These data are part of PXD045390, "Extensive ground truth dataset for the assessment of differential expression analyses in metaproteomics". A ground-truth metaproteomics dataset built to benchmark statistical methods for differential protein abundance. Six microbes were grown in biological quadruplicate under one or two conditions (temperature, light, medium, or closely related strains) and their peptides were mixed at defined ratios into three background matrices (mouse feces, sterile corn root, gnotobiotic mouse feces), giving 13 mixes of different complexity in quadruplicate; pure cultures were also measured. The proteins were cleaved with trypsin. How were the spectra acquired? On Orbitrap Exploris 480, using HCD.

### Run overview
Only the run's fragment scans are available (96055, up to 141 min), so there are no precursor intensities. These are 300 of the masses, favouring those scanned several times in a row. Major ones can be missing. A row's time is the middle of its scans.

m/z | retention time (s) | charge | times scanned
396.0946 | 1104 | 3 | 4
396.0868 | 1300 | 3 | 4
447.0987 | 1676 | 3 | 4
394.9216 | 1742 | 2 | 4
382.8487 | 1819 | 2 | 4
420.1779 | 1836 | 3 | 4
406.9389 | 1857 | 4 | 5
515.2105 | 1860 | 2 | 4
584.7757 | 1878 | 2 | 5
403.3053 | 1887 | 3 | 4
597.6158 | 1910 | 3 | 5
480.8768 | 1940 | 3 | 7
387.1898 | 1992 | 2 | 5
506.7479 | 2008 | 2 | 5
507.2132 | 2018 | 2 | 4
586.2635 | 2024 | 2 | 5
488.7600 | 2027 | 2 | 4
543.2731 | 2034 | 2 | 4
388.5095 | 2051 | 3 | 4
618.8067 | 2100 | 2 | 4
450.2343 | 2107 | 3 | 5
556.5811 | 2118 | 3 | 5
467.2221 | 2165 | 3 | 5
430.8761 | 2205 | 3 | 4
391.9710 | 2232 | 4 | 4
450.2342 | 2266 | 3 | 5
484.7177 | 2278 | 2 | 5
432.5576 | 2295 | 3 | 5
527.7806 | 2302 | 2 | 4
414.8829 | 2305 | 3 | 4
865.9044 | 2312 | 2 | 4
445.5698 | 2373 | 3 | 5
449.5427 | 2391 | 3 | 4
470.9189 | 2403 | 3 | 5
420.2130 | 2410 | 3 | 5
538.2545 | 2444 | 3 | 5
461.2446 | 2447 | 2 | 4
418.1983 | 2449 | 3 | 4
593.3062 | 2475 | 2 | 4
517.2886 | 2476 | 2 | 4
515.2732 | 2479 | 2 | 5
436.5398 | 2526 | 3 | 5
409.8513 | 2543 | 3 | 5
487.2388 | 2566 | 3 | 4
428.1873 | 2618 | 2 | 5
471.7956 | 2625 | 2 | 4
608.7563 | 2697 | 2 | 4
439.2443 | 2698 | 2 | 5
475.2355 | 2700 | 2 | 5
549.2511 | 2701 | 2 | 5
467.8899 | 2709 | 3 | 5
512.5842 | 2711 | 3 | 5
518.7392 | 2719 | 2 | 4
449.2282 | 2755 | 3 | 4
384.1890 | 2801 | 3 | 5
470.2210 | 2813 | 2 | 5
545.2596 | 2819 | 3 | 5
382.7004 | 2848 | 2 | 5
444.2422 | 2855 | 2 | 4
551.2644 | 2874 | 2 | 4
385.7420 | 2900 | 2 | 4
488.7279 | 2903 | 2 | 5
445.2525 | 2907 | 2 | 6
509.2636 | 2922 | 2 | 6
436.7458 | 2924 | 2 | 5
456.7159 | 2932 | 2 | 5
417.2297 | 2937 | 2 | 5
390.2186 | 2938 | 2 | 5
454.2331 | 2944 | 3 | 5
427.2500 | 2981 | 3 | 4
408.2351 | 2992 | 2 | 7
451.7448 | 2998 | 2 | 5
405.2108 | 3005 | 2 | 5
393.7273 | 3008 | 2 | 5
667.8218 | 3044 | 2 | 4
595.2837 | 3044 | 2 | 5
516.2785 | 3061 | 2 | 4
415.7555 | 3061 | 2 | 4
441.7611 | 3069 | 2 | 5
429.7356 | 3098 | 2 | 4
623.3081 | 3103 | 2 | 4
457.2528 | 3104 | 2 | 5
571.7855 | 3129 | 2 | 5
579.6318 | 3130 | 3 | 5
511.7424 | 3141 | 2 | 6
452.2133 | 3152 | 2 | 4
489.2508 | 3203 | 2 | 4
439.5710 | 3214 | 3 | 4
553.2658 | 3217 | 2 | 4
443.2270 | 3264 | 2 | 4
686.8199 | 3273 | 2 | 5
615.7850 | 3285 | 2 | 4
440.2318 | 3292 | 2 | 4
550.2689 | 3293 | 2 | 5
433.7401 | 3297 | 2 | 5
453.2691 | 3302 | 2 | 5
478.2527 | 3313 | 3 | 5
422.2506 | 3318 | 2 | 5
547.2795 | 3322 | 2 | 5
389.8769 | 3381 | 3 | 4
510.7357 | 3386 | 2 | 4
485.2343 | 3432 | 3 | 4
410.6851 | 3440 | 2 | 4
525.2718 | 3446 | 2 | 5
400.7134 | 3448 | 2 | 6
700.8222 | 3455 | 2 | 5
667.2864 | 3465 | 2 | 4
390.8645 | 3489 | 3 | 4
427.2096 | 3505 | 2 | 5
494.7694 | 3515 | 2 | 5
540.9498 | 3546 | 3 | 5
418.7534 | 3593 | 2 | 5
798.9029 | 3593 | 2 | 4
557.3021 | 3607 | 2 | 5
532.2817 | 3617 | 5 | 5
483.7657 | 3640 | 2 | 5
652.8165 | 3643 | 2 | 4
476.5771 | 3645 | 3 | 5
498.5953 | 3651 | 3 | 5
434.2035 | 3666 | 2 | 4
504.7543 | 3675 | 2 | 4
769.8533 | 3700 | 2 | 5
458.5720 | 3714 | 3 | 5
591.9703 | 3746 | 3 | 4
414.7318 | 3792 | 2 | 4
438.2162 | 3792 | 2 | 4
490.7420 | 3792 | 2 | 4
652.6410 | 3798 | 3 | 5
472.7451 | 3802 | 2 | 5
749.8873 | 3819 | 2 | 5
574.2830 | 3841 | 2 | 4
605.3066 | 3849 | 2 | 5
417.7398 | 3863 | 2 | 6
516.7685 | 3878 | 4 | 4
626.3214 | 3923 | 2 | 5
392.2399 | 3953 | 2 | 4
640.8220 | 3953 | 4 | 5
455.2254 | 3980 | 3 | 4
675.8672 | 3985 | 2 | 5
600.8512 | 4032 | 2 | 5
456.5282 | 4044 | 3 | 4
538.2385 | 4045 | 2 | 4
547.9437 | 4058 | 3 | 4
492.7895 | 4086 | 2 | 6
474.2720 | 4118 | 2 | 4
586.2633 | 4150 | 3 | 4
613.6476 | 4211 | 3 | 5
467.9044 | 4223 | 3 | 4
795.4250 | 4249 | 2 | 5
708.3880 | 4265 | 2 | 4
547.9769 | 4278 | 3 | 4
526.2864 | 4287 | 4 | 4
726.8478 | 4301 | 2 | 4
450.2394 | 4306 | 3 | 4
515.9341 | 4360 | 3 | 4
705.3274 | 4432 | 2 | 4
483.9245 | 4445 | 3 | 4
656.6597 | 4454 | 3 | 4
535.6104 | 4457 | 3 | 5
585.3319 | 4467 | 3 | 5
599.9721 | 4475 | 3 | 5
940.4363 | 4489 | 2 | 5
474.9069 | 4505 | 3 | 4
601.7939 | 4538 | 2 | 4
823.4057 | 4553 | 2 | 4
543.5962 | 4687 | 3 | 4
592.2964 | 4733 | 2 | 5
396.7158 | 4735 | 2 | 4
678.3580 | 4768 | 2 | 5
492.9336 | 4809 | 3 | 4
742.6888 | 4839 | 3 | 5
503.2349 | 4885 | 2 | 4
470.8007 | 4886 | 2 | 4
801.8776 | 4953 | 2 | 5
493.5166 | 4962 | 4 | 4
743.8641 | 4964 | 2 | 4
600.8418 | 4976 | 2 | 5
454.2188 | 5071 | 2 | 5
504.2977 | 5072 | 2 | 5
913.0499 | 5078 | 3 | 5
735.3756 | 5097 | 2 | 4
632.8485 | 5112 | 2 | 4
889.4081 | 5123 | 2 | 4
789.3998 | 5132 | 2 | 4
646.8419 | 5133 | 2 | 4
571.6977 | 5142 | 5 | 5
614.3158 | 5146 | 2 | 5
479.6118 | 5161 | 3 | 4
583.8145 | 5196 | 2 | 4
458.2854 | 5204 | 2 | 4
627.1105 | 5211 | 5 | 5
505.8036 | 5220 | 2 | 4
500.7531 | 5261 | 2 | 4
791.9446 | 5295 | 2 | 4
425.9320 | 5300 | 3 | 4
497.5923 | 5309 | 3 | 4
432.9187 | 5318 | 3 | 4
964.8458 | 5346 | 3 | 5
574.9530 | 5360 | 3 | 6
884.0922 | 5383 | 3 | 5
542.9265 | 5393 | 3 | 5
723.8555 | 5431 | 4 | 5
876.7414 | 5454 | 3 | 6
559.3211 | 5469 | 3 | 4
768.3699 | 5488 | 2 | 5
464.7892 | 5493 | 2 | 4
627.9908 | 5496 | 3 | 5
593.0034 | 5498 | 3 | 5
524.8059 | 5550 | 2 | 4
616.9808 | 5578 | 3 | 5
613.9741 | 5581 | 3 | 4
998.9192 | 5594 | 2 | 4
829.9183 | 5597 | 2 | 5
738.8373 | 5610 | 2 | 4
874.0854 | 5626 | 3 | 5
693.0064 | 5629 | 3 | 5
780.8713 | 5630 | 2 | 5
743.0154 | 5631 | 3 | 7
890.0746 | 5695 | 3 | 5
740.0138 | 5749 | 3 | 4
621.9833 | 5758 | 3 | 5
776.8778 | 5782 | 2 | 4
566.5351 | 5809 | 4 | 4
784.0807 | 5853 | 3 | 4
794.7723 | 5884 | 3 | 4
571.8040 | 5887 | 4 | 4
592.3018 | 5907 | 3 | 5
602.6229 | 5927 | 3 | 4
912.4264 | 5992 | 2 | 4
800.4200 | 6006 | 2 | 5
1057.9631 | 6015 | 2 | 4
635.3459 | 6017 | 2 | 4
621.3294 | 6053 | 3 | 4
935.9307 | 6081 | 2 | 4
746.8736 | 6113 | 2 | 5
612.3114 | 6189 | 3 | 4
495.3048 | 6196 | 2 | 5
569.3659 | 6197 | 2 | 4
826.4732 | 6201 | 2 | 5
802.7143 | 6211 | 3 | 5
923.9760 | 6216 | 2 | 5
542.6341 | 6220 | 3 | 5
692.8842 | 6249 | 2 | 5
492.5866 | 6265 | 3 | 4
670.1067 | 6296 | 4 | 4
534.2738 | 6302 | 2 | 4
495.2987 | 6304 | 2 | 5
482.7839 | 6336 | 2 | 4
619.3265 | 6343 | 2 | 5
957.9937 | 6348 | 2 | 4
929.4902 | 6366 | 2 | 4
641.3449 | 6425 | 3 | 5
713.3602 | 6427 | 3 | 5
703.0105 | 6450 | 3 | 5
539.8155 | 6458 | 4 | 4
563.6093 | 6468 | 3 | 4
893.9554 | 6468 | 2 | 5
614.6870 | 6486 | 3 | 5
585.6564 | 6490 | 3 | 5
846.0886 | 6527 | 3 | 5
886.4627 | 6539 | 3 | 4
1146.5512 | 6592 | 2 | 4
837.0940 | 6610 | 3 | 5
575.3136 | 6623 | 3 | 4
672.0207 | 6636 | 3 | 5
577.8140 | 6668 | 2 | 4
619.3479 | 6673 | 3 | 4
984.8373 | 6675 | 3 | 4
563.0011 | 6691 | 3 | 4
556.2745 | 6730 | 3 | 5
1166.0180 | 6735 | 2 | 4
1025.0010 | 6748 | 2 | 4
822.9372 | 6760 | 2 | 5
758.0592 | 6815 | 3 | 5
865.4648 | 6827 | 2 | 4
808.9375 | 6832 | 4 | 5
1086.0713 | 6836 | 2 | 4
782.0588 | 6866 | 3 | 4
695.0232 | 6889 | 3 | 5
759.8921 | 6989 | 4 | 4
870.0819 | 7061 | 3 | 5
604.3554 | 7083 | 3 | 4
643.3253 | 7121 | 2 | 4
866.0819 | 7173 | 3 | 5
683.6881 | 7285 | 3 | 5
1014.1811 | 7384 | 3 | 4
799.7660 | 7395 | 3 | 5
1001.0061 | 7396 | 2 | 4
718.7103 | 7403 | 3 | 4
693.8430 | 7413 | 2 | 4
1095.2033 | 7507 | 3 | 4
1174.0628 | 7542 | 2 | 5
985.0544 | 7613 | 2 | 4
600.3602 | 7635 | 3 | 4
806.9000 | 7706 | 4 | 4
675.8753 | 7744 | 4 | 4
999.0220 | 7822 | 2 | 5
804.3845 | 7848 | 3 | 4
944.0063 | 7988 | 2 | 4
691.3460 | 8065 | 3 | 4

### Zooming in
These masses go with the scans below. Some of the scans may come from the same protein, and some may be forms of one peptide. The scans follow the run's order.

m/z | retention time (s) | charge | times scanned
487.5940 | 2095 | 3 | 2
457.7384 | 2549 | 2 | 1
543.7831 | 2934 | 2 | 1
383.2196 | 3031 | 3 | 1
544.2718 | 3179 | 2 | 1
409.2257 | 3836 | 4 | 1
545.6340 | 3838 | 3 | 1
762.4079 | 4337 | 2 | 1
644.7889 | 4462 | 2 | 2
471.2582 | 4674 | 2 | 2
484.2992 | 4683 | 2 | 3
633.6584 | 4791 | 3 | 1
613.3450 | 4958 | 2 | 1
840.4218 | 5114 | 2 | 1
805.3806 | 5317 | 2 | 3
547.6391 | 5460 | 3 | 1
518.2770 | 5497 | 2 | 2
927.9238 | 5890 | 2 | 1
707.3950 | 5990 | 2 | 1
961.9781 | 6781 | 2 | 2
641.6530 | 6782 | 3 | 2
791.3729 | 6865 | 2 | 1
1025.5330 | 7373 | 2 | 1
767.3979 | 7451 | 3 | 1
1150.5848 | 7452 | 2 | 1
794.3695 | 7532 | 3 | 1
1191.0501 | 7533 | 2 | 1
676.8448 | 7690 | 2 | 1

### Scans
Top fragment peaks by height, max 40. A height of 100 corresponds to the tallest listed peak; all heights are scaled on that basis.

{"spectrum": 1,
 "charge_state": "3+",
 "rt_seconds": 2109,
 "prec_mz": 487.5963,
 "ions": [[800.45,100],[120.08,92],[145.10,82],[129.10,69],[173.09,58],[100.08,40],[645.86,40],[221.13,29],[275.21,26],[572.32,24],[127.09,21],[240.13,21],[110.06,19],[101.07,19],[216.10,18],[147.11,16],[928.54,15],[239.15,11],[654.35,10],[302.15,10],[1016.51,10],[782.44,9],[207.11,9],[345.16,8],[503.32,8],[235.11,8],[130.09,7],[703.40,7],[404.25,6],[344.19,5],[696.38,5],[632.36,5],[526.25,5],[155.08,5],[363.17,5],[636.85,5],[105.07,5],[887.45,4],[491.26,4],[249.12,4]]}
Match: no peptide assigned
Several fragments fit a peptide of similar m/z: ATFSQKPAEVEKK (3+, m/z 488.27): y1 147.11, b2 173.09, y2 275.21, y3 404.25, y4 503.32, y5 632.36, y6 703.40, y7 800.45

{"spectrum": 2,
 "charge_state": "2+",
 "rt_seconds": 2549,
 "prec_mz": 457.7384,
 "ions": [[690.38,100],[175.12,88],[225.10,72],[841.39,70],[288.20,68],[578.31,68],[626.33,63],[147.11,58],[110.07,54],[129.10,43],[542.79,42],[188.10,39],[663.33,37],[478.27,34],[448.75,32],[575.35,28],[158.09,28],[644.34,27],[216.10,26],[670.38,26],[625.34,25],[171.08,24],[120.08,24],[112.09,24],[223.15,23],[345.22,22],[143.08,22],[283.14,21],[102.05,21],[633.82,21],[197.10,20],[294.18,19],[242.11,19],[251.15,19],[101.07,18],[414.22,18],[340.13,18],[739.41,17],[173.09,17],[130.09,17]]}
Match: SHDLSSLR
How sure: very high, 98%
From: Acetoacetyl-coenzyme A synthetase (acsA1, Q1ML91, Rhizobium johnstonii)
Identified fragments:
110.07 Imm-H
112.09 Imm-R-17
158.09 y1-17
175.12 y1
197.10 a2
225.10 b2
288.20 y2
340.13 b3
414.22 y7^2
575.35 y5
690.38 y6

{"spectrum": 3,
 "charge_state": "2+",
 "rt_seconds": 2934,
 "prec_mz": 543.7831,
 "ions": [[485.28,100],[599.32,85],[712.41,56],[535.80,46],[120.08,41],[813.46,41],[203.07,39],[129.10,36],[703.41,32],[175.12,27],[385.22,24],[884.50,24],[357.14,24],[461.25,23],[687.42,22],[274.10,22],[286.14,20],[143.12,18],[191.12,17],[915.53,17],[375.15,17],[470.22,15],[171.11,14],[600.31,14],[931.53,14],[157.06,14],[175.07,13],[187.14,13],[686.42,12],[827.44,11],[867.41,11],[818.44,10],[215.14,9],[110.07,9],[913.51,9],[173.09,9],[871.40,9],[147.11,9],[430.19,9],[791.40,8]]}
Match: SDATLNPGGVR
How sure: very high, 99%
From: Acetoacetyl-coenzyme A synthetase (acsA1, Q1ML91, Rhizobium johnstonii)
Identified fragments:
173.09 int. AT
175.07 a2
175.12 y1
187.14 int. TL-28
203.07 b2
215.14 int. TL
274.10 b3
357.14 b4-18
375.15 b4
470.22 b5-18
485.28 y5
599.32 y6
712.41 y7
813.46 y8
884.50 y9
Another precursor seems to contribute: RIDALVSTGR (2+, m/z 544.31): b3 385.22, y7 703.41, y8 818.44, b9 913.51, y9 931.53

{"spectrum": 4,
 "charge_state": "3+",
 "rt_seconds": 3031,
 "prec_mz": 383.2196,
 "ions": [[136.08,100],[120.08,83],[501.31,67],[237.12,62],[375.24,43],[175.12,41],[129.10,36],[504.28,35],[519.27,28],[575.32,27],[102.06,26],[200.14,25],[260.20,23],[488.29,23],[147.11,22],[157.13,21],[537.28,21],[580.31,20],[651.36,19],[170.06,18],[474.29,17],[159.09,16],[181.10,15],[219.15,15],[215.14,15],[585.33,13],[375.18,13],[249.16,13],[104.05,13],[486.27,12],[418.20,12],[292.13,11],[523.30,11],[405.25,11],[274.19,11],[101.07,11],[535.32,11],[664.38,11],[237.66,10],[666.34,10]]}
Match: YKLPAAETVR
How sure: very high, 99%
From: Transmembrane component of ABC transporter (RL3880, Q1MCG1, Rhizobium johnstonii)
Identified fragments:
102.06 Imm-E
136.08 Imm-Y
175.12 y1
274.19 y2
375.24 y3
405.25 b3
486.27 y4-18
504.28 y4
575.32 y5

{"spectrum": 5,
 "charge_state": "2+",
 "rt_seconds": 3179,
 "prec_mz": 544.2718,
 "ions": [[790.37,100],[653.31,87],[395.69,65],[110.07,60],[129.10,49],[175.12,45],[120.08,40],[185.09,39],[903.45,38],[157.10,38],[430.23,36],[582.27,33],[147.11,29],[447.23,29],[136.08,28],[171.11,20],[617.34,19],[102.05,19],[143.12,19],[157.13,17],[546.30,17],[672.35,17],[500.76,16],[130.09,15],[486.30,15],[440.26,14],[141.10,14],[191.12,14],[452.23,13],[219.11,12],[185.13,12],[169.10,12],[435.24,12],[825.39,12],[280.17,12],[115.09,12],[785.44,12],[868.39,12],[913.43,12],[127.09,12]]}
Match: SPIHAFMER
How sure: very high, 99%
From: Acetoacetyl-coenzyme A synthetase (acsA1, Q1ML91, Rhizobium johnstonii)
Identified fragments:
102.05 Imm-E
110.07 Imm-H
120.08 Imm-F
157.10 a2
175.12 y1
185.09 b2
191.12 int. AF-28
219.11 int. AF
280.17 b3-18
395.69 y6^2
452.23 y7^2
500.76 y8^2
582.27 y4
653.31 y5
790.37 y6
903.45 y7

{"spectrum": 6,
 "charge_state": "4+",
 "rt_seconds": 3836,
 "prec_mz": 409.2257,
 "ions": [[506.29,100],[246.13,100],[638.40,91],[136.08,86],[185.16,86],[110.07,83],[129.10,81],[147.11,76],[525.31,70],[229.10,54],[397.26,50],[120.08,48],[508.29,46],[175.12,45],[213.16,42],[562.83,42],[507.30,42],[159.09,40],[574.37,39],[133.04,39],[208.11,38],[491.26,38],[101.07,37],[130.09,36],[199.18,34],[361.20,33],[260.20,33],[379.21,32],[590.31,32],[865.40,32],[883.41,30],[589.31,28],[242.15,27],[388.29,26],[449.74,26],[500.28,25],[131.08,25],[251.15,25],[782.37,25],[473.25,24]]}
Match: C(+57.02)IVHSAGGTLLQHLK
How sure: very high, 99%
From: Acetoacetyl-coenzyme A synthetase (acsA1, Q1ML91, Rhizobium johnstonii)
Identified fragments:
101.07 Imm-Q
110.07 Imm-H
129.10 y1-18
130.09 y1-17
133.04 a1
147.11 y1
185.16 int. IV-28
213.16 int. IV
242.15 int. LQ
246.13 a2
251.15 int. HL
260.20 y2
379.21 int. LQH
397.26 y3
508.29 y4-17
525.31 y4
562.83 y11^2
638.40 y5
782.37 b8
865.40 b9-18
883.41 b9

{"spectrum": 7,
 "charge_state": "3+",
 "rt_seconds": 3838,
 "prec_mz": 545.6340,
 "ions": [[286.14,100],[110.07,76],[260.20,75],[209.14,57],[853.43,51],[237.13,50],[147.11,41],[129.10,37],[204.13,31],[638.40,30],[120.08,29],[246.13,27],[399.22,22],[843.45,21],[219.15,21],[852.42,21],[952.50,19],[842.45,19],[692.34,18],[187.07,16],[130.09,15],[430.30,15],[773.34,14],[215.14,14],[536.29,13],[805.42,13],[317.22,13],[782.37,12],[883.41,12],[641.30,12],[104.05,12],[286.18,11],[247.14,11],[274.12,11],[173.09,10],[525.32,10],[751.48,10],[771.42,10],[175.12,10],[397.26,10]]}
Match: C(+57.02)IVHSAGGTLLQHLK as its M+1 isotope
How sure: very high, 99%
From: Acetoacetyl-coenzyme A synthetase (acsA1, Q1ML91, Rhizobium johnstonii)
Identified fragments:
110.07 Imm-H
129.10 y1-18
130.09 y1-17
147.11 y1
246.13 a2
260.20 y2
274.12 b2
397.26 y3
525.32 y4
638.40 y5
751.48 y6
782.37 b8
883.41 b9

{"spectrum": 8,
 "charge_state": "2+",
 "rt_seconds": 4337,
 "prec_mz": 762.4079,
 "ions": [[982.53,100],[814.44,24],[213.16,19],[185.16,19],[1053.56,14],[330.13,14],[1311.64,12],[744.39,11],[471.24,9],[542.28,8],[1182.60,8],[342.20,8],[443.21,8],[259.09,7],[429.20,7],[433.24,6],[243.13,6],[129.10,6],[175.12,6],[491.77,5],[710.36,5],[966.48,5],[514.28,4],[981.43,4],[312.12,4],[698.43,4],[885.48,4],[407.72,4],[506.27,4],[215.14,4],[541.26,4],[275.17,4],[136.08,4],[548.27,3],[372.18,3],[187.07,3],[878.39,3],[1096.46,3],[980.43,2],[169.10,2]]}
Match: VIEEAPAPGLEAATR
How sure: very high, 99%
From: Methylcrotonyl-CoA carboxylase alpha chain (mccc1, Q1M7L0, Rhizobium johnstonii)
Identified fragments:
169.10 int. AP
175.12 y1
185.16 a2
213.16 b2
215.14 int. IE-28
243.13 int. IE
259.09 int. EE
312.12 int. EEA-18
330.13 int. EEA
342.20 b3
372.18 int. IEE
407.72 y8^2
471.24 b4
491.77 y10^2
514.28 a5
542.28 b5
814.44 y8
885.48 y9
982.53 y10
1053.56 y11
1182.60 y12
1311.64 y13

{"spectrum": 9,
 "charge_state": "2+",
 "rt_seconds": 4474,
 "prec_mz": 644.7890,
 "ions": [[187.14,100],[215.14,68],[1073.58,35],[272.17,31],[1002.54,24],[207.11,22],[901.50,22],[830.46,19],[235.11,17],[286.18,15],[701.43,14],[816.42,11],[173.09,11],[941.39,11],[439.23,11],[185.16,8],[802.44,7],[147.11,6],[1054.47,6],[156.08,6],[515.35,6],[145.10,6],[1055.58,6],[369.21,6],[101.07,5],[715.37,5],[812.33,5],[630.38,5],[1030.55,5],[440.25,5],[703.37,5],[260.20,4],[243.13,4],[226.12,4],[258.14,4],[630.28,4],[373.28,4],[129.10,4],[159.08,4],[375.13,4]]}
Match: SFLEDEEPSVH
How sure: high, 90%
From: Uncharacterized protein (pRL110237, Q1M6E8, Rhizobium johnstonii)
Identified fragments:
156.08 y1
207.11 a2
235.11 b2
439.23 y4
941.39 y8
1054.47 y9
Another precursor seems to contribute: TLATAEADAAIIK (2+, m/z 644.36): y1 147.11, b2 215.14, y2 260.20, b3 286.18, y3 373.28, y5 515.35, y6 630.38, y8 830.46, y9 901.50, y10 1002.54, y11 1073.58

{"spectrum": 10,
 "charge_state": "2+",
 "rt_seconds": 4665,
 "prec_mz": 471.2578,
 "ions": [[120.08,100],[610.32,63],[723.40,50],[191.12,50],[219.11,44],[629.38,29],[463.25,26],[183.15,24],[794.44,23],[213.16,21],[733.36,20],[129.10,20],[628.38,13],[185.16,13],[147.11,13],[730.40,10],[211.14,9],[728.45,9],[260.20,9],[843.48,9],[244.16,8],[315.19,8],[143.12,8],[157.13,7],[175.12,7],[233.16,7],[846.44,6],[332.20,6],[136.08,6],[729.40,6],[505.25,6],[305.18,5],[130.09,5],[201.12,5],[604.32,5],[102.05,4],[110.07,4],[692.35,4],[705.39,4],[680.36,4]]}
Match: FAIFGTSAK
How sure: very high, 99%
From: Acetoacetyl-coenzyme A synthetase (acsA1, Q1ML91, Rhizobium johnstonii)
Identified fragments:
120.08 Imm-F
129.10 y1-18
130.09 y1-17
147.11 y1
191.12 a2
201.12 y2-17
219.11 b2
305.18 y3
332.20 b3
463.25 y5
610.32 y6
705.39 y7-18
723.40 y7
794.44 y8

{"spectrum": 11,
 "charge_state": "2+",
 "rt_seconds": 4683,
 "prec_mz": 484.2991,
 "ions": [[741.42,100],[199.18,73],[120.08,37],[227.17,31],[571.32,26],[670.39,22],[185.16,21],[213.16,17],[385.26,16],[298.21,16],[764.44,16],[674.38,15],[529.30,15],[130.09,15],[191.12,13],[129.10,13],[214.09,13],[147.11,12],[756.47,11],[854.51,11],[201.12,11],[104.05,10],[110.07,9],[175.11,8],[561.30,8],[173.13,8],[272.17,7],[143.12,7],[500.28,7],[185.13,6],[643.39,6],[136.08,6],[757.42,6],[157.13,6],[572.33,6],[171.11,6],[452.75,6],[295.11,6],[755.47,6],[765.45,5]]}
Match: IIAVADIPR
How sure: very high, 99%
From: Acetoacetyl-coenzyme A synthetase (acsA1, Q1ML91, Rhizobium johnstonii)
Identified fragments:
143.12 int. AV-28
157.13 int. IA-28
171.11 int. AV
185.13 int. IA
199.18 a2
227.17 b2
272.17 y2
298.21 b3
385.26 y3
500.28 y4
571.32 y5
670.39 y6
741.42 y7
854.51 y8

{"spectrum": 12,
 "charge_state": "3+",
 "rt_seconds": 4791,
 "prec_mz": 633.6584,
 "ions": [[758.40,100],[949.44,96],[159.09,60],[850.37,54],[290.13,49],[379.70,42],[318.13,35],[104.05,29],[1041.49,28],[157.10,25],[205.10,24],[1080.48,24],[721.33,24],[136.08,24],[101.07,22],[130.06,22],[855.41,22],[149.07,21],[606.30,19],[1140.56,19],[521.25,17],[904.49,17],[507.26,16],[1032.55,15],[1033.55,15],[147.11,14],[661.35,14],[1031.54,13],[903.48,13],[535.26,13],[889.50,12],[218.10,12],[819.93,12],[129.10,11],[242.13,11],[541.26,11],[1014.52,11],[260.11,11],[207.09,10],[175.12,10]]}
Match: MQDNRPLWVPSADAVAK as its M+1 isotope
How sure: high, 90%
From: Acetoacetyl-coenzyme A synthetase (acsA1, Q1ML91, Rhizobium johnstonii)
Identified fragments:
101.07 Imm-Q
104.05 Imm-M
129.10 y1-18
147.11 y1
159.09 Imm-W
260.11 b2
379.70 y8^2
521.25 b8^2
541.26 int. PSADAV
661.35 y7
758.40 y8
819.93 y15^2
855.41 b7
1041.49 b8
1140.56 b9

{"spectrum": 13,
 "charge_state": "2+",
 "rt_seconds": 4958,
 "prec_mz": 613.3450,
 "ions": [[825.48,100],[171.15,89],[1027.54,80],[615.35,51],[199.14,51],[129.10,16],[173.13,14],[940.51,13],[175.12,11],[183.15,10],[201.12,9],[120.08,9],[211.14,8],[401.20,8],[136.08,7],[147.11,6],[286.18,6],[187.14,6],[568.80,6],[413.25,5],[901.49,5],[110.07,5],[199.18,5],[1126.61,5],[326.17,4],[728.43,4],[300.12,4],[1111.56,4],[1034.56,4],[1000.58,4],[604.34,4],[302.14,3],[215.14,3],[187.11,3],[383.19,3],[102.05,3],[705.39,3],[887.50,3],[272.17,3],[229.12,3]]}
Match: VVSDPIPELTR
How sure: very high, 99%
From: RibD family protein (RL0585, Q1MLS5, Rhizobium johnstonii)
Identified fragments:
102.05 Imm-E
171.15 a2
175.12 y1
183.15 int. PI-28
187.11 int. VS
187.14 int. LT-28
199.14 b2
211.14 int. PI
215.14 int. LT
286.18 b3
300.12 int. SDP
302.14 int. VSD
326.17 int. DPI
383.19 b4-18
401.20 b4
604.34 precursor-18^2
615.35 y5
728.43 y6
825.48 y7
940.51 y8
1027.54 y9
1126.61 y10

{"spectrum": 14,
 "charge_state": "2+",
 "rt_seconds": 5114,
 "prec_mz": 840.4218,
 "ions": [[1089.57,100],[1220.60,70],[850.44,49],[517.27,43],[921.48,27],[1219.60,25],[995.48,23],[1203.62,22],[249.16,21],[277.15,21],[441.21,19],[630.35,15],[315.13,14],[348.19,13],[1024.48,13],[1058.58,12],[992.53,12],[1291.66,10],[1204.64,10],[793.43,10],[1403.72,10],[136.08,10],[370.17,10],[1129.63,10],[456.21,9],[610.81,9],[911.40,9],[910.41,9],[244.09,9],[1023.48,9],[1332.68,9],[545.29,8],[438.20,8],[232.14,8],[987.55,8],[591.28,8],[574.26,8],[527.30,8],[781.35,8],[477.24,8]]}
Match: LYAENPAAGYLPSTGR
How sure: very high, 99%
From: Methylcrotonyl-CoA carboxylase alpha chain (mccc1, Q1M7L0, Rhizobium johnstonii)
Identified fragments:
136.08 Imm-Y
232.14 y2
244.09 int. EN
249.16 a2
277.15 b2
315.13 int. AEN
348.19 b3
477.24 b4
517.27 y5
545.29 y11^2
574.26 b5-17
591.28 b5
630.35 y6
793.43 y7
850.44 y8
921.48 y9
992.53 y10
1089.57 y11
1203.62 y12
1332.68 y13

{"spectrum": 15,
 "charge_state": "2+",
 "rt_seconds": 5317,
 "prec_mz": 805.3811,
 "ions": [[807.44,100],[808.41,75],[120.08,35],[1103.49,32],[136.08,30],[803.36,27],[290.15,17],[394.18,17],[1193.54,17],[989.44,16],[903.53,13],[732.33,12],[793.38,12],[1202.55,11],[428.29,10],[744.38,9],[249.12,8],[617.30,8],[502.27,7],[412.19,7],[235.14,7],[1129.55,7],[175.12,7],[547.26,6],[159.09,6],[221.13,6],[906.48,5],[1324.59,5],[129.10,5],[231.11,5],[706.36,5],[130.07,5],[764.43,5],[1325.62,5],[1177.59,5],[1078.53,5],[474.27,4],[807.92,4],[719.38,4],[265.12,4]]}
Match: none found

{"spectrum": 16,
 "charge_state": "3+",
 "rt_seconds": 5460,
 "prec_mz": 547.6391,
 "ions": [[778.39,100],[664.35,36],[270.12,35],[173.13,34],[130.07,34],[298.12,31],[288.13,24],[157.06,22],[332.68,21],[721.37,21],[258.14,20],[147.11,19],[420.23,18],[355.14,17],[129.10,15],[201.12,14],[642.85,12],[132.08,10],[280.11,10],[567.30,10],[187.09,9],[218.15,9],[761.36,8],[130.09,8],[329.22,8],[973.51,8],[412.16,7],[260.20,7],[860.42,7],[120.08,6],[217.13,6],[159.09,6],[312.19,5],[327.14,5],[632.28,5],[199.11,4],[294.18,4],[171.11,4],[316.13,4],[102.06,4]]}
Match: SLGVPTIIVHYAGDAK
How sure: very high, 99%
From: Acetoacetyl-coenzyme A synthetase (acsA1, Q1ML91, Rhizobium johnstonii)
Identified fragments:
129.10 y1-18
130.09 y1-17
147.11 y1
173.13 a2
187.09 y4-17^2
201.12 b2
218.15 y2
258.14 b3
294.18 int. PTI-18
312.19 int. PTI
642.85 y12^2
761.36 y7
860.42 y8
973.51 y9
Another precursor seems to contribute: EWGGPFC(+57.02)LK (2+, m/z 547.26): y2 260.20, b2 316.13, y3 420.23, y4 567.30, y5 664.35, y6 721.37, y7 778.39

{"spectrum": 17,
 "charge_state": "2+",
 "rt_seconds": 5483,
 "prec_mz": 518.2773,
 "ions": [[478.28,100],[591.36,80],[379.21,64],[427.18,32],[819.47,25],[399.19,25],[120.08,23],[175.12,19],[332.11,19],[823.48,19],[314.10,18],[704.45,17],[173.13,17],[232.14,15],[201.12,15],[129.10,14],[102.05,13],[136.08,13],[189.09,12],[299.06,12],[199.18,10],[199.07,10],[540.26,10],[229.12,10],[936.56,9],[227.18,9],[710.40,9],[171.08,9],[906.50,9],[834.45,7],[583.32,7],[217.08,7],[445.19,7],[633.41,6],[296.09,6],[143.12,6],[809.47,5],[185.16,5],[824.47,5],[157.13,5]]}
Match: ESDLLVFGR
How sure: very high, 99%
From: RibD family protein (RL0585, Q1MLS5, Rhizobium johnstonii)
Identified fragments:
102.05 a1
120.08 Imm-F
175.12 y1
189.09 a2
199.07 b2-18
199.18 int. LL-28
201.12 int. DL-28
217.08 b2
227.18 int. LL
229.12 int. DL
232.14 y2
314.10 b3-18
332.11 b3
379.21 y3
427.18 b4-18
445.19 b4
478.28 y4
540.26 b5-18
591.36 y5
704.45 y6
819.47 y7
906.50 y8

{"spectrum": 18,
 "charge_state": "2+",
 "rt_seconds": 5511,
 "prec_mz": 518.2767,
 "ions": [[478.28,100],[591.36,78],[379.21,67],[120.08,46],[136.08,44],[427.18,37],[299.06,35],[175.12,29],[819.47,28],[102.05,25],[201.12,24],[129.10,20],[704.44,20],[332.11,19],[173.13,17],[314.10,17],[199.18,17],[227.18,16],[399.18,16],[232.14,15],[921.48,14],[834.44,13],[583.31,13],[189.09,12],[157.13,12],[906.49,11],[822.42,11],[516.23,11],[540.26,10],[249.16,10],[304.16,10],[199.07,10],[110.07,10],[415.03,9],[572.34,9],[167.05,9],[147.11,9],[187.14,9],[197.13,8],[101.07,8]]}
The same precursor as scan 17 and at about the same time. The peaks in common include scan 17's y1, y2, y3, y4, y5, y6, y7 and y8.
Match: ESDLLVFGR
How sure: very high, 99%
From: RibD family protein (RL0585, Q1MLS5, Rhizobium johnstonii)
Identified fragments:
102.05 a1
120.08 Imm-F
175.12 y1
189.09 a2
199.07 b2-18
199.18 int. LL-28
227.18 int. LL
232.14 y2
314.10 b3-18
332.11 b3
379.21 y3
427.18 b4-18
478.28 y4
540.26 b5-18
591.36 y5
704.44 y6
819.47 y7
906.49 y8

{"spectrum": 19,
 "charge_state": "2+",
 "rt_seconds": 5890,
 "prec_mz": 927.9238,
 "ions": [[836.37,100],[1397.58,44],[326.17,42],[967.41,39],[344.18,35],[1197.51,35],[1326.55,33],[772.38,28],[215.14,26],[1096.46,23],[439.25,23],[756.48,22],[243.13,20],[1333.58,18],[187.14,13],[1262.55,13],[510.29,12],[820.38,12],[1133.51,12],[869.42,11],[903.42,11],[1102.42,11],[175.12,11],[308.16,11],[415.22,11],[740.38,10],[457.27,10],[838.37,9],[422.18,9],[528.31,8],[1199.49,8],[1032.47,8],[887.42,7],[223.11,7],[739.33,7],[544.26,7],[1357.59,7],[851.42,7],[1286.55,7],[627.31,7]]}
Match: no reliable match
Several fragments fit a peptide of similar m/z: EITIAETEMPGLM(+15.99)SC(+57.02)R (2+, m/z 927.43): y1 175.12, b2 243.13, b3 344.18, y3 422.18, b4 457.27, y7 836.37, y8 967.41, y9 1096.46, y10 1197.51, y11 1326.55, y12 1397.58

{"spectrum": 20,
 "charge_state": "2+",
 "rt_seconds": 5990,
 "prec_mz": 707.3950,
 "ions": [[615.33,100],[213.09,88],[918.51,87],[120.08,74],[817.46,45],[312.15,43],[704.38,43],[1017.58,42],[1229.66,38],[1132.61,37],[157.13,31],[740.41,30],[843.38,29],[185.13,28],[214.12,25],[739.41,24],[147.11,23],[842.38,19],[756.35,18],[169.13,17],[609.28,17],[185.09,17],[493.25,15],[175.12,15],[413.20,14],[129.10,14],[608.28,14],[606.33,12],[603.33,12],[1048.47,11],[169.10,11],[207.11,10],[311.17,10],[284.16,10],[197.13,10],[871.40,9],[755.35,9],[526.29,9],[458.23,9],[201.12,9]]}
Match: LAPDVTLTEDLVK
How sure: very high, 99%
From: Acetoacetyl-coenzyme A synthetase (acsA1, Q1ML91, Rhizobium johnstonii)
Identified fragments:
129.10 y1-18
147.11 y1
157.13 a2
169.10 int. AP
185.09 int. PD-28
185.13 b2
201.12 int. VT
213.09 int. PD
312.15 int. PDV
413.20 int. PDVT
526.29 int. PDVTL
603.33 y5
606.33 y11-18^2
615.33 y11^2
704.38 y6
817.46 y7
918.51 y8
1017.58 y9
1132.61 y10
1229.66 y11

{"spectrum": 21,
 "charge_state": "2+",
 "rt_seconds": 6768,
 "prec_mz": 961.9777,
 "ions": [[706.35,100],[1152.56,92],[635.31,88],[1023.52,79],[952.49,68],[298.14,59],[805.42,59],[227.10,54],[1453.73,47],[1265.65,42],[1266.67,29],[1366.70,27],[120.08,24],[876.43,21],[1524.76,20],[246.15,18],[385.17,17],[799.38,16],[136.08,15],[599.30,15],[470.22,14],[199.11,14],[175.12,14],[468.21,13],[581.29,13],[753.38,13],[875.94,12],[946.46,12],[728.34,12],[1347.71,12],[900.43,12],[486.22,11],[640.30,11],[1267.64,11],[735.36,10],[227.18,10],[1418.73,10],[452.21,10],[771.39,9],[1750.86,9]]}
Match: ATPEASTLEAFVAPYEAR
How sure: very high, 99%
From: Acetoacetyl-coenzyme A synthetase (acsA1, Q1ML91, Rhizobium johnstonii)
Identified fragments:
120.08 Imm-F
136.08 Imm-Y
175.12 y1
199.11 int. TP
227.10 int. PE
246.15 y2
298.14 int. PEA
385.17 int. PEAS
452.21 b5-18
470.22 b5
486.22 int. PEAST
599.30 int. PEASTL
635.31 y5
640.30 b7-18
706.35 y6
753.38 b8-18
771.39 b8
805.42 y7
875.94 y16^2
876.43 y16^2 13C
900.43 b9
952.49 y8
1023.52 y9
1152.56 y10
1265.65 y11
1366.70 y12
1453.73 y13
1524.76 y14
1750.86 y16

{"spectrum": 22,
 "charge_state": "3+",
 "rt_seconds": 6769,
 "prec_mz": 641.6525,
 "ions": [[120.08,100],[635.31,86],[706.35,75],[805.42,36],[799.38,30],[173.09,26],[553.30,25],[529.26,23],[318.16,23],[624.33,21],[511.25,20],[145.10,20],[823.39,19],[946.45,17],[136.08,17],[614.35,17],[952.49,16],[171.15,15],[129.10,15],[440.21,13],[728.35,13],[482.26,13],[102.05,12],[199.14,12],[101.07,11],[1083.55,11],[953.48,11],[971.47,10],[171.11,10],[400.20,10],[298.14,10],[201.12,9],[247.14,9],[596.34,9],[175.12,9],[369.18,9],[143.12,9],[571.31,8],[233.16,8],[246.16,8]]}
Same neutral mass as scan 21, in a different charge state and at about the same time. The peaks in common include scan 21's y1, y2, y5, y6, y7 and y8.
Match: ATPEASTLEAFVAPYEAR
How sure: high, 90%
From: Acetoacetyl-coenzyme A synthetase (acsA1, Q1ML91, Rhizobium johnstonii)
Identified fragments:
102.05 Imm-E
120.08 Imm-F
136.08 Imm-Y
143.12 int. VA-28
145.10 a2
171.11 int. VA
173.09 b2
175.12 y1
246.16 y2
247.14 int. FV
298.14 int. PEA
318.16 y5^2
624.33 y11-18^2
635.31 y5
706.35 y6
805.42 y7
952.49 y8
971.47 b10

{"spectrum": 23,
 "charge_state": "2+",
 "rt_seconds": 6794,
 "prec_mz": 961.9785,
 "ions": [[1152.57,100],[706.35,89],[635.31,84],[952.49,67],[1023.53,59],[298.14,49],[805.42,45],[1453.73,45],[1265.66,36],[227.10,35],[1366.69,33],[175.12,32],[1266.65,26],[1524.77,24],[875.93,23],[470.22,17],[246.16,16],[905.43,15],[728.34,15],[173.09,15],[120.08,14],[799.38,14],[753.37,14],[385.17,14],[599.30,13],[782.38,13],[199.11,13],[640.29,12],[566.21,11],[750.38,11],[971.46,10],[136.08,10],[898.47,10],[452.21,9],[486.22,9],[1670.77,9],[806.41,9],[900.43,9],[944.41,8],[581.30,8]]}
Same precursor as scan 21 and at about the same time. Recurring here: that scan's y8, y9, y10, y11, y12, y13, y14 and y16^2.
Match: ATPEASTLEAFVAPYEAR
How sure: very high, 99%
From: Acetoacetyl-coenzyme A synthetase (acsA1, Q1ML91, Rhizobium johnstonii)
Identified fragments:
120.08 Imm-F
136.08 Imm-Y
173.09 b2
175.12 y1
199.11 int. TP
227.10 int. PE
246.16 y2
298.14 int. PEA
385.17 int. PEAS
452.21 b5-18
470.22 b5
486.22 int. PEAST
599.30 int. PEASTL
635.31 y5
640.29 b7-18
706.35 y6
753.37 b8-18
805.42 y7
875.93 y16^2
900.43 b9
952.49 y8
971.46 b10
1023.53 y9
1152.57 y10
1265.66 y11
1366.69 y12
1453.73 y13
1524.77 y14

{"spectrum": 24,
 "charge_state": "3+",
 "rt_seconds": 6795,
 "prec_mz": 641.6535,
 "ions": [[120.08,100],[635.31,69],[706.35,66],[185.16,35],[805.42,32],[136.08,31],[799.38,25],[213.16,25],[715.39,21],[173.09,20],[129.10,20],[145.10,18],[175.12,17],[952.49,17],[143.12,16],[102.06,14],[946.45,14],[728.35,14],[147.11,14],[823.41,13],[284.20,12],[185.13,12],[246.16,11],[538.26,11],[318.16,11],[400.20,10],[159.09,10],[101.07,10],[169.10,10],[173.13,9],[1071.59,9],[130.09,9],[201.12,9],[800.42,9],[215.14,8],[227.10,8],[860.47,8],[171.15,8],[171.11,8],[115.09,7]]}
The same neutral mass as scan 21, in a different charge state and at about the same time. Recurring here: scan 21's y1, y2, y5, y6, y7 and y8.
Match: ATPEASTLEAFVAPYEAR
How sure: high, 90%
From: Acetoacetyl-coenzyme A synthetase (acsA1, Q1ML91, Rhizobium johnstonii)
Identified fragments:
102.06 Imm-E
120.08 Imm-F
136.08 Imm-Y
143.12 int. VA-28
145.10 a2
169.10 int. AP
171.11 int. VA
173.09 b2
175.12 y1
215.14 int. TL
227.10 int. PE
246.16 y2
318.16 y5^2
538.26 y4
635.31 y5
706.35 y6
805.42 y7
952.49 y8

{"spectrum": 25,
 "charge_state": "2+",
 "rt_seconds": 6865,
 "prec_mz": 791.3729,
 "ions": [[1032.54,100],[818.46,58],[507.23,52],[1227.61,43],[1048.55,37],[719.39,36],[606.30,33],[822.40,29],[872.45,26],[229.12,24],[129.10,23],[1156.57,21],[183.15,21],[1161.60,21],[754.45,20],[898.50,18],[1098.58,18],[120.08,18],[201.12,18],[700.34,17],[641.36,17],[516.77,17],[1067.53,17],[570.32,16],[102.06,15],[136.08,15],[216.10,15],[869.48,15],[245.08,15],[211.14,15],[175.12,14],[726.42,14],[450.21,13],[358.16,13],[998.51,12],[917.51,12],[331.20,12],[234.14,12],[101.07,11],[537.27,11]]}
Match: NTDSDPWTALTGFR as its M+1 isotope
How sure: low, 55%
Next best: SEPHGSARAGSESPGR [very low, 10%]
From: Methylcrotonyl-CoA carboxylase alpha chain (mccc1, Q1M7L0, Rhizobium johnstonii), if the peptide is right
Identified fragments (top candidate):
120.08 Imm-F
175.12 y1
216.10 b2
1048.55 y9

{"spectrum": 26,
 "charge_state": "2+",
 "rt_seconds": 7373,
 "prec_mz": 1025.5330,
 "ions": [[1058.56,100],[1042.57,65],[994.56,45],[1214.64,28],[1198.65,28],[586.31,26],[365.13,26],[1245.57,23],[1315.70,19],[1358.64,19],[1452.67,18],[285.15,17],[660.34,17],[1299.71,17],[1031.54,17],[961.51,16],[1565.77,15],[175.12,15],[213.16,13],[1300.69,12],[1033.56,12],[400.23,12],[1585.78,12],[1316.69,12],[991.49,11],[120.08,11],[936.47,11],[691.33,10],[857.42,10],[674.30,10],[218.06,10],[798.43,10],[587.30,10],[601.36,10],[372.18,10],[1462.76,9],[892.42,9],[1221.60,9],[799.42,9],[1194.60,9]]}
Match: no confident match
Several fragments fit a peptide of similar m/z: C(+57.02)GFVNLIDIC(+57.02)GVDWPQR (2+, m/z 1024.98): y1 175.12, b2 218.06, b3 365.13, y3 400.23, y4 586.31, b6 691.33, y7 857.42, y10 1245.57, y13 1585.78

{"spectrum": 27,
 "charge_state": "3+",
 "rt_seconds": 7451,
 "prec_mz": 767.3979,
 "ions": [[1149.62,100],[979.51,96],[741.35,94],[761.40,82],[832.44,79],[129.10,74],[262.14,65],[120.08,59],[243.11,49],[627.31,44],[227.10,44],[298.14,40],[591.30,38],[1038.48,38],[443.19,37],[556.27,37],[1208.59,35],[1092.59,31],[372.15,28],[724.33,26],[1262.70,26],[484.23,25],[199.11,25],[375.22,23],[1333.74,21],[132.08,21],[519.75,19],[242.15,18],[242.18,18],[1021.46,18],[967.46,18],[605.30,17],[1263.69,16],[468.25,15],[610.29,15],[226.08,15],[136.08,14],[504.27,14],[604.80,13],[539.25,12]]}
Match: NQEALANPEALGLFAGLSELKD
How sure: very high, 99%
From: Acetoacetyl-coenzyme A synthetase (acsA1, Q1ML91, Rhizobium johnstonii)
Identified fragments:
120.08 Imm-F
199.11 int. PE-28
226.08 b2-17
227.10 int. PE
242.15 int. ALG
243.11 b2
262.14 y2
298.14 int. PEA
372.15 b3
375.22 y3
443.19 b4
468.25 int. PEALG
504.27 y4
539.25 b5-17
556.27 b5
591.30 y5
610.29 b6-17
627.31 b6
724.33 b7-17
741.35 b7
761.40 y7
832.44 y8
979.51 y9
1021.46 b10-17
1038.48 b10
1092.59 y10
1149.62 y11
1208.59 b12
1262.70 y12
1333.74 y13

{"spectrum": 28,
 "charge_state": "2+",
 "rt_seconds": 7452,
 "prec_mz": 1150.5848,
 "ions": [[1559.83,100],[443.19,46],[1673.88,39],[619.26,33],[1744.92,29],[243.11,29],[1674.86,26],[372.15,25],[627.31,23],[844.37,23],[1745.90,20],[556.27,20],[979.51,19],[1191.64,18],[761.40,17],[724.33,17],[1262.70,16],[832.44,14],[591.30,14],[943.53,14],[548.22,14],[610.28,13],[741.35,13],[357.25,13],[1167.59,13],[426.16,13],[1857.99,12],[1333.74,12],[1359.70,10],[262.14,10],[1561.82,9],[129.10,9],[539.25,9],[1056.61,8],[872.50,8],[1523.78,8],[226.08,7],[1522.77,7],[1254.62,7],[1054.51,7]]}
The same neutral mass as scan 27, in a different charge state and at about the same time. Recurring here: scan 27's b7, y2, y5, y7, y8, y9, y12 and y13.
Match: NQEALANPEALGLFAGLSELKD
How sure: high, 90%
From: Acetoacetyl-coenzyme A synthetase (acsA1, Q1ML91, Rhizobium johnstonii)
Identified fragments:
226.08 b2-17
243.11 b2
262.14 y2
372.15 b3
426.16 b4-17
443.19 b4
539.25 b5-17
556.27 b5
591.30 y5
610.28 b6-17
627.31 b6
724.33 b7-17
741.35 b7
761.40 y7
832.44 y8
979.51 y9
1262.70 y12
1333.74 y13
1522.77 b15-17
1523.78 b15-17 13C
1559.83 y15
1673.88 y16
1744.92 y17
1857.99 y18
Another precursor seems to contribute: VLDKNEDNFGYNAQTSEYGDMIAMGIVDPLK (3+, m/z 1149.87): y3 357.25, y9 943.53, y10 1056.61, y13 1359.70

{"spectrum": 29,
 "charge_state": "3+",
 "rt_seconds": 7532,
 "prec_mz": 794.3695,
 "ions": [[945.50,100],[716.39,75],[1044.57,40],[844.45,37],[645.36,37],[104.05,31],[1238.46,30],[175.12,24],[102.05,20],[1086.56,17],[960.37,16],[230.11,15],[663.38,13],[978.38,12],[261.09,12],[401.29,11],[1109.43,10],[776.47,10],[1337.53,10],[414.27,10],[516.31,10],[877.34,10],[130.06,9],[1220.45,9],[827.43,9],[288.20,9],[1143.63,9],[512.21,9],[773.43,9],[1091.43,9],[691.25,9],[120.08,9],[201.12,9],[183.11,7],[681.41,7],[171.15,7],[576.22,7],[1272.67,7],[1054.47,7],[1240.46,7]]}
Match: TSGSNEDWTMEVVTQAEDLIR
How sure: very high, 99%
From: Uncharacterized protein (pRL110237, Q1M6E8, Rhizobium johnstonii)
Identified fragments:
102.05 Imm-E
104.05 Imm-M
175.12 y1
183.11 int. VT-18
201.12 int. VT
230.11 int. TQ
261.09 int. ME
288.20 y2
401.29 y3
516.31 y4
576.22 b6
645.36 y5
691.25 b7
716.39 y6
844.45 y7
877.34 b8
945.50 y8
960.37 b9-18
978.38 b9
1044.57 y9
1109.43 b10
1143.63 y10
1220.45 b11-18
1238.46 b11
1272.67 y11
1337.53 b12

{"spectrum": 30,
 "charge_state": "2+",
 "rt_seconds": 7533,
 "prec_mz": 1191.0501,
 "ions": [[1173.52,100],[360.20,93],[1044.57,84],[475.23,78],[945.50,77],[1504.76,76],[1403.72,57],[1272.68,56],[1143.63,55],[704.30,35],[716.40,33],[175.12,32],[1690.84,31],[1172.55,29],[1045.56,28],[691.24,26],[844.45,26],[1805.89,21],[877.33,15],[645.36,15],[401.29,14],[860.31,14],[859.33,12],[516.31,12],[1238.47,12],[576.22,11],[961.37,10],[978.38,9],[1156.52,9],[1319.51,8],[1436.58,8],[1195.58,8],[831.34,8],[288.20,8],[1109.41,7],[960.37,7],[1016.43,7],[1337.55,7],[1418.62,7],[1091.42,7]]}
The same neutral mass as scan 29, in a different charge state and at about the same time. Recurring here: scan 29's y4, y5, y6, y7, y8, y9, y10 and y11.
Match: TSGSNEDWTMEVVTQAEDLIR
How sure: very high, 99%
From: Uncharacterized protein (pRL110237, Q1M6E8, Rhizobium johnstonii)
Identified fragments:
175.12 y1
288.20 y2
401.29 y3
516.31 y4
576.22 b6
645.36 y5
691.24 b7
716.40 y6
844.45 y7
859.33 b8-18
860.31 b8-17
877.33 b8
945.50 y8
960.37 b9-18
978.38 b9
1044.57 y9
1091.42 b10-18
1109.41 b10
1143.63 y10
1238.47 b11
1272.68 y11
1319.51 b12-18
1403.72 y12
1436.58 b13
1504.76 y13
1690.84 y14
1805.89 y15

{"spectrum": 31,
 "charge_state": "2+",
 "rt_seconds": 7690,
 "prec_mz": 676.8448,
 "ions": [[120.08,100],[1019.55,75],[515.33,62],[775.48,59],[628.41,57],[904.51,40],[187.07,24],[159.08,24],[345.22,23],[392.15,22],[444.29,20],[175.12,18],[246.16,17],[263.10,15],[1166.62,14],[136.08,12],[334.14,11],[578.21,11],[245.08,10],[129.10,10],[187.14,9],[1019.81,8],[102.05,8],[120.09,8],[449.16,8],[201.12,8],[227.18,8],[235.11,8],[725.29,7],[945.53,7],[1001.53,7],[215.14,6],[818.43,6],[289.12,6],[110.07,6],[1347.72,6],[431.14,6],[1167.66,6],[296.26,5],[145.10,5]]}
Match: DAFDEFLAVVAR
How sure: very high, 99%
From: Uncharacterized protein (pRL110237, Q1M6E8, Rhizobium johnstonii)
Identified fragments:
102.05 Imm-E
120.08 Imm-F
159.08 a2
175.12 y1
187.07 b2
235.11 int. FD-28
245.08 int. DE
246.16 y2
263.10 int. FD
334.14 b3
345.22 y3
392.15 int. FDE
444.29 y4
449.16 b4
515.33 y5
578.21 b5
628.41 y6
775.48 y7
904.51 y8
1001.53 y9-18
1019.55 y9
1166.62 y10

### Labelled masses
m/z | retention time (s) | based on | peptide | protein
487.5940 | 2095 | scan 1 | unknown | -
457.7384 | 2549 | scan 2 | SHDLSSLR | acsA1
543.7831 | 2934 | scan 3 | SDATLNPGGVR | acsA1
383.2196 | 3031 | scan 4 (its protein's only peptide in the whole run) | YKLPAAETVR | Transmembrane component of ABC transporter (Q1MCG1) (rests on one peptide)
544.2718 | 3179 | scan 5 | SPIHAFMER | acsA1
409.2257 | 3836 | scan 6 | C(+57.02)IVHSAGGTLLQHLK | acsA1
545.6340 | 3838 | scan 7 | C(+57.02)IVHSAGGTLLQHLK as its M+1 isotope | acsA1
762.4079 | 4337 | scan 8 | VIEEAPAPGLEAATR | mccc1
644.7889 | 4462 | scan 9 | SFLEDEEPSVH | Uncharacterized protein (Q1M6E8)
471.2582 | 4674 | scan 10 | FAIFGTSAK | acsA1
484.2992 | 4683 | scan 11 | IIAVADIPR | acsA1
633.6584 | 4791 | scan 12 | MQDNRPLWVPSADAVAK as its M+1 isotope | acsA1
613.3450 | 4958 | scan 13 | VVSDPIPELTR | RibD family protein (Q1MLS5)
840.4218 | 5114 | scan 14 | LYAENPAAGYLPSTGR | mccc1
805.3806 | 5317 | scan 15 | unknown | -
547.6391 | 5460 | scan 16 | SLGVPTIIVHYAGDAK | acsA1
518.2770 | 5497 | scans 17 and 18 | ESDLLVFGR | RibD family protein (Q1MLS5)
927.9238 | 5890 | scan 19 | unknown | -
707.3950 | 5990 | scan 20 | LAPDVTLTEDLVK | acsA1
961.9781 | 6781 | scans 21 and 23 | ATPEASTLEAFVAPYEAR | acsA1
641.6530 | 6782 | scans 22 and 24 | ATPEASTLEAFVAPYEAR | acsA1
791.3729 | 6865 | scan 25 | NTDSDPWTALTGFR as its M+1 isotope (uncertain) | mccc1, if the peptide is right
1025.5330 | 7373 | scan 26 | unknown | -
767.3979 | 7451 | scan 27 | NQEALANPEALGLFAGLSELKD | acsA1
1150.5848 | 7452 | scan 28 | NQEALANPEALGLFAGLSELKD | acsA1
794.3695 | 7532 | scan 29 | TSGSNEDWTMEVVTQAEDLIR | Uncharacterized protein (Q1M6E8)
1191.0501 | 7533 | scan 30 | TSGSNEDWTMEVVTQAEDLIR | Uncharacterized protein (Q1M6E8)
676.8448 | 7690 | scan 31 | DAFDEFLAVVAR | Uncharacterized protein (Q1M6E8)

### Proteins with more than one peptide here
- Scans 2, 3, 5, 6, 7, 10, 11, 12, 16, 20, 21, 22, 23, 24, 27 and 28: 11 peptides of Acetoacetyl-coenzyme A synthetase (acsA1, Q1ML91, Rhizobium johnstonii). These scans cover residues 1-26, 216-231, 236-253, 280-294, 356-364, 379-386, 520-530, 568-580, 599-607 and 629-650 of its 650 residues.
- Scans 8 and 14: 2 peptides of Methylcrotonyl-CoA carboxylase alpha chain (mccc1, Q1M7L0, Rhizobium johnstonii). These scans cover residues 242-256 and 348-363 of its 625 residues. Scan 25 may belong here too.
- Scans 9, 29, 30 and 31: 3 peptides of Uncharacterized protein (pRL110237, Q1M6E8, Rhizobium johnstonii). These scans cover residues 31-51, 61-72 and 77-87 of its 87 residues.
- Scans 13, 17 and 18: 2 peptides of RibD family protein (RL0585, Q1MLS5, Rhizobium johnstonii). These scans cover residues 45-53 and 98-108 of its 185 residues.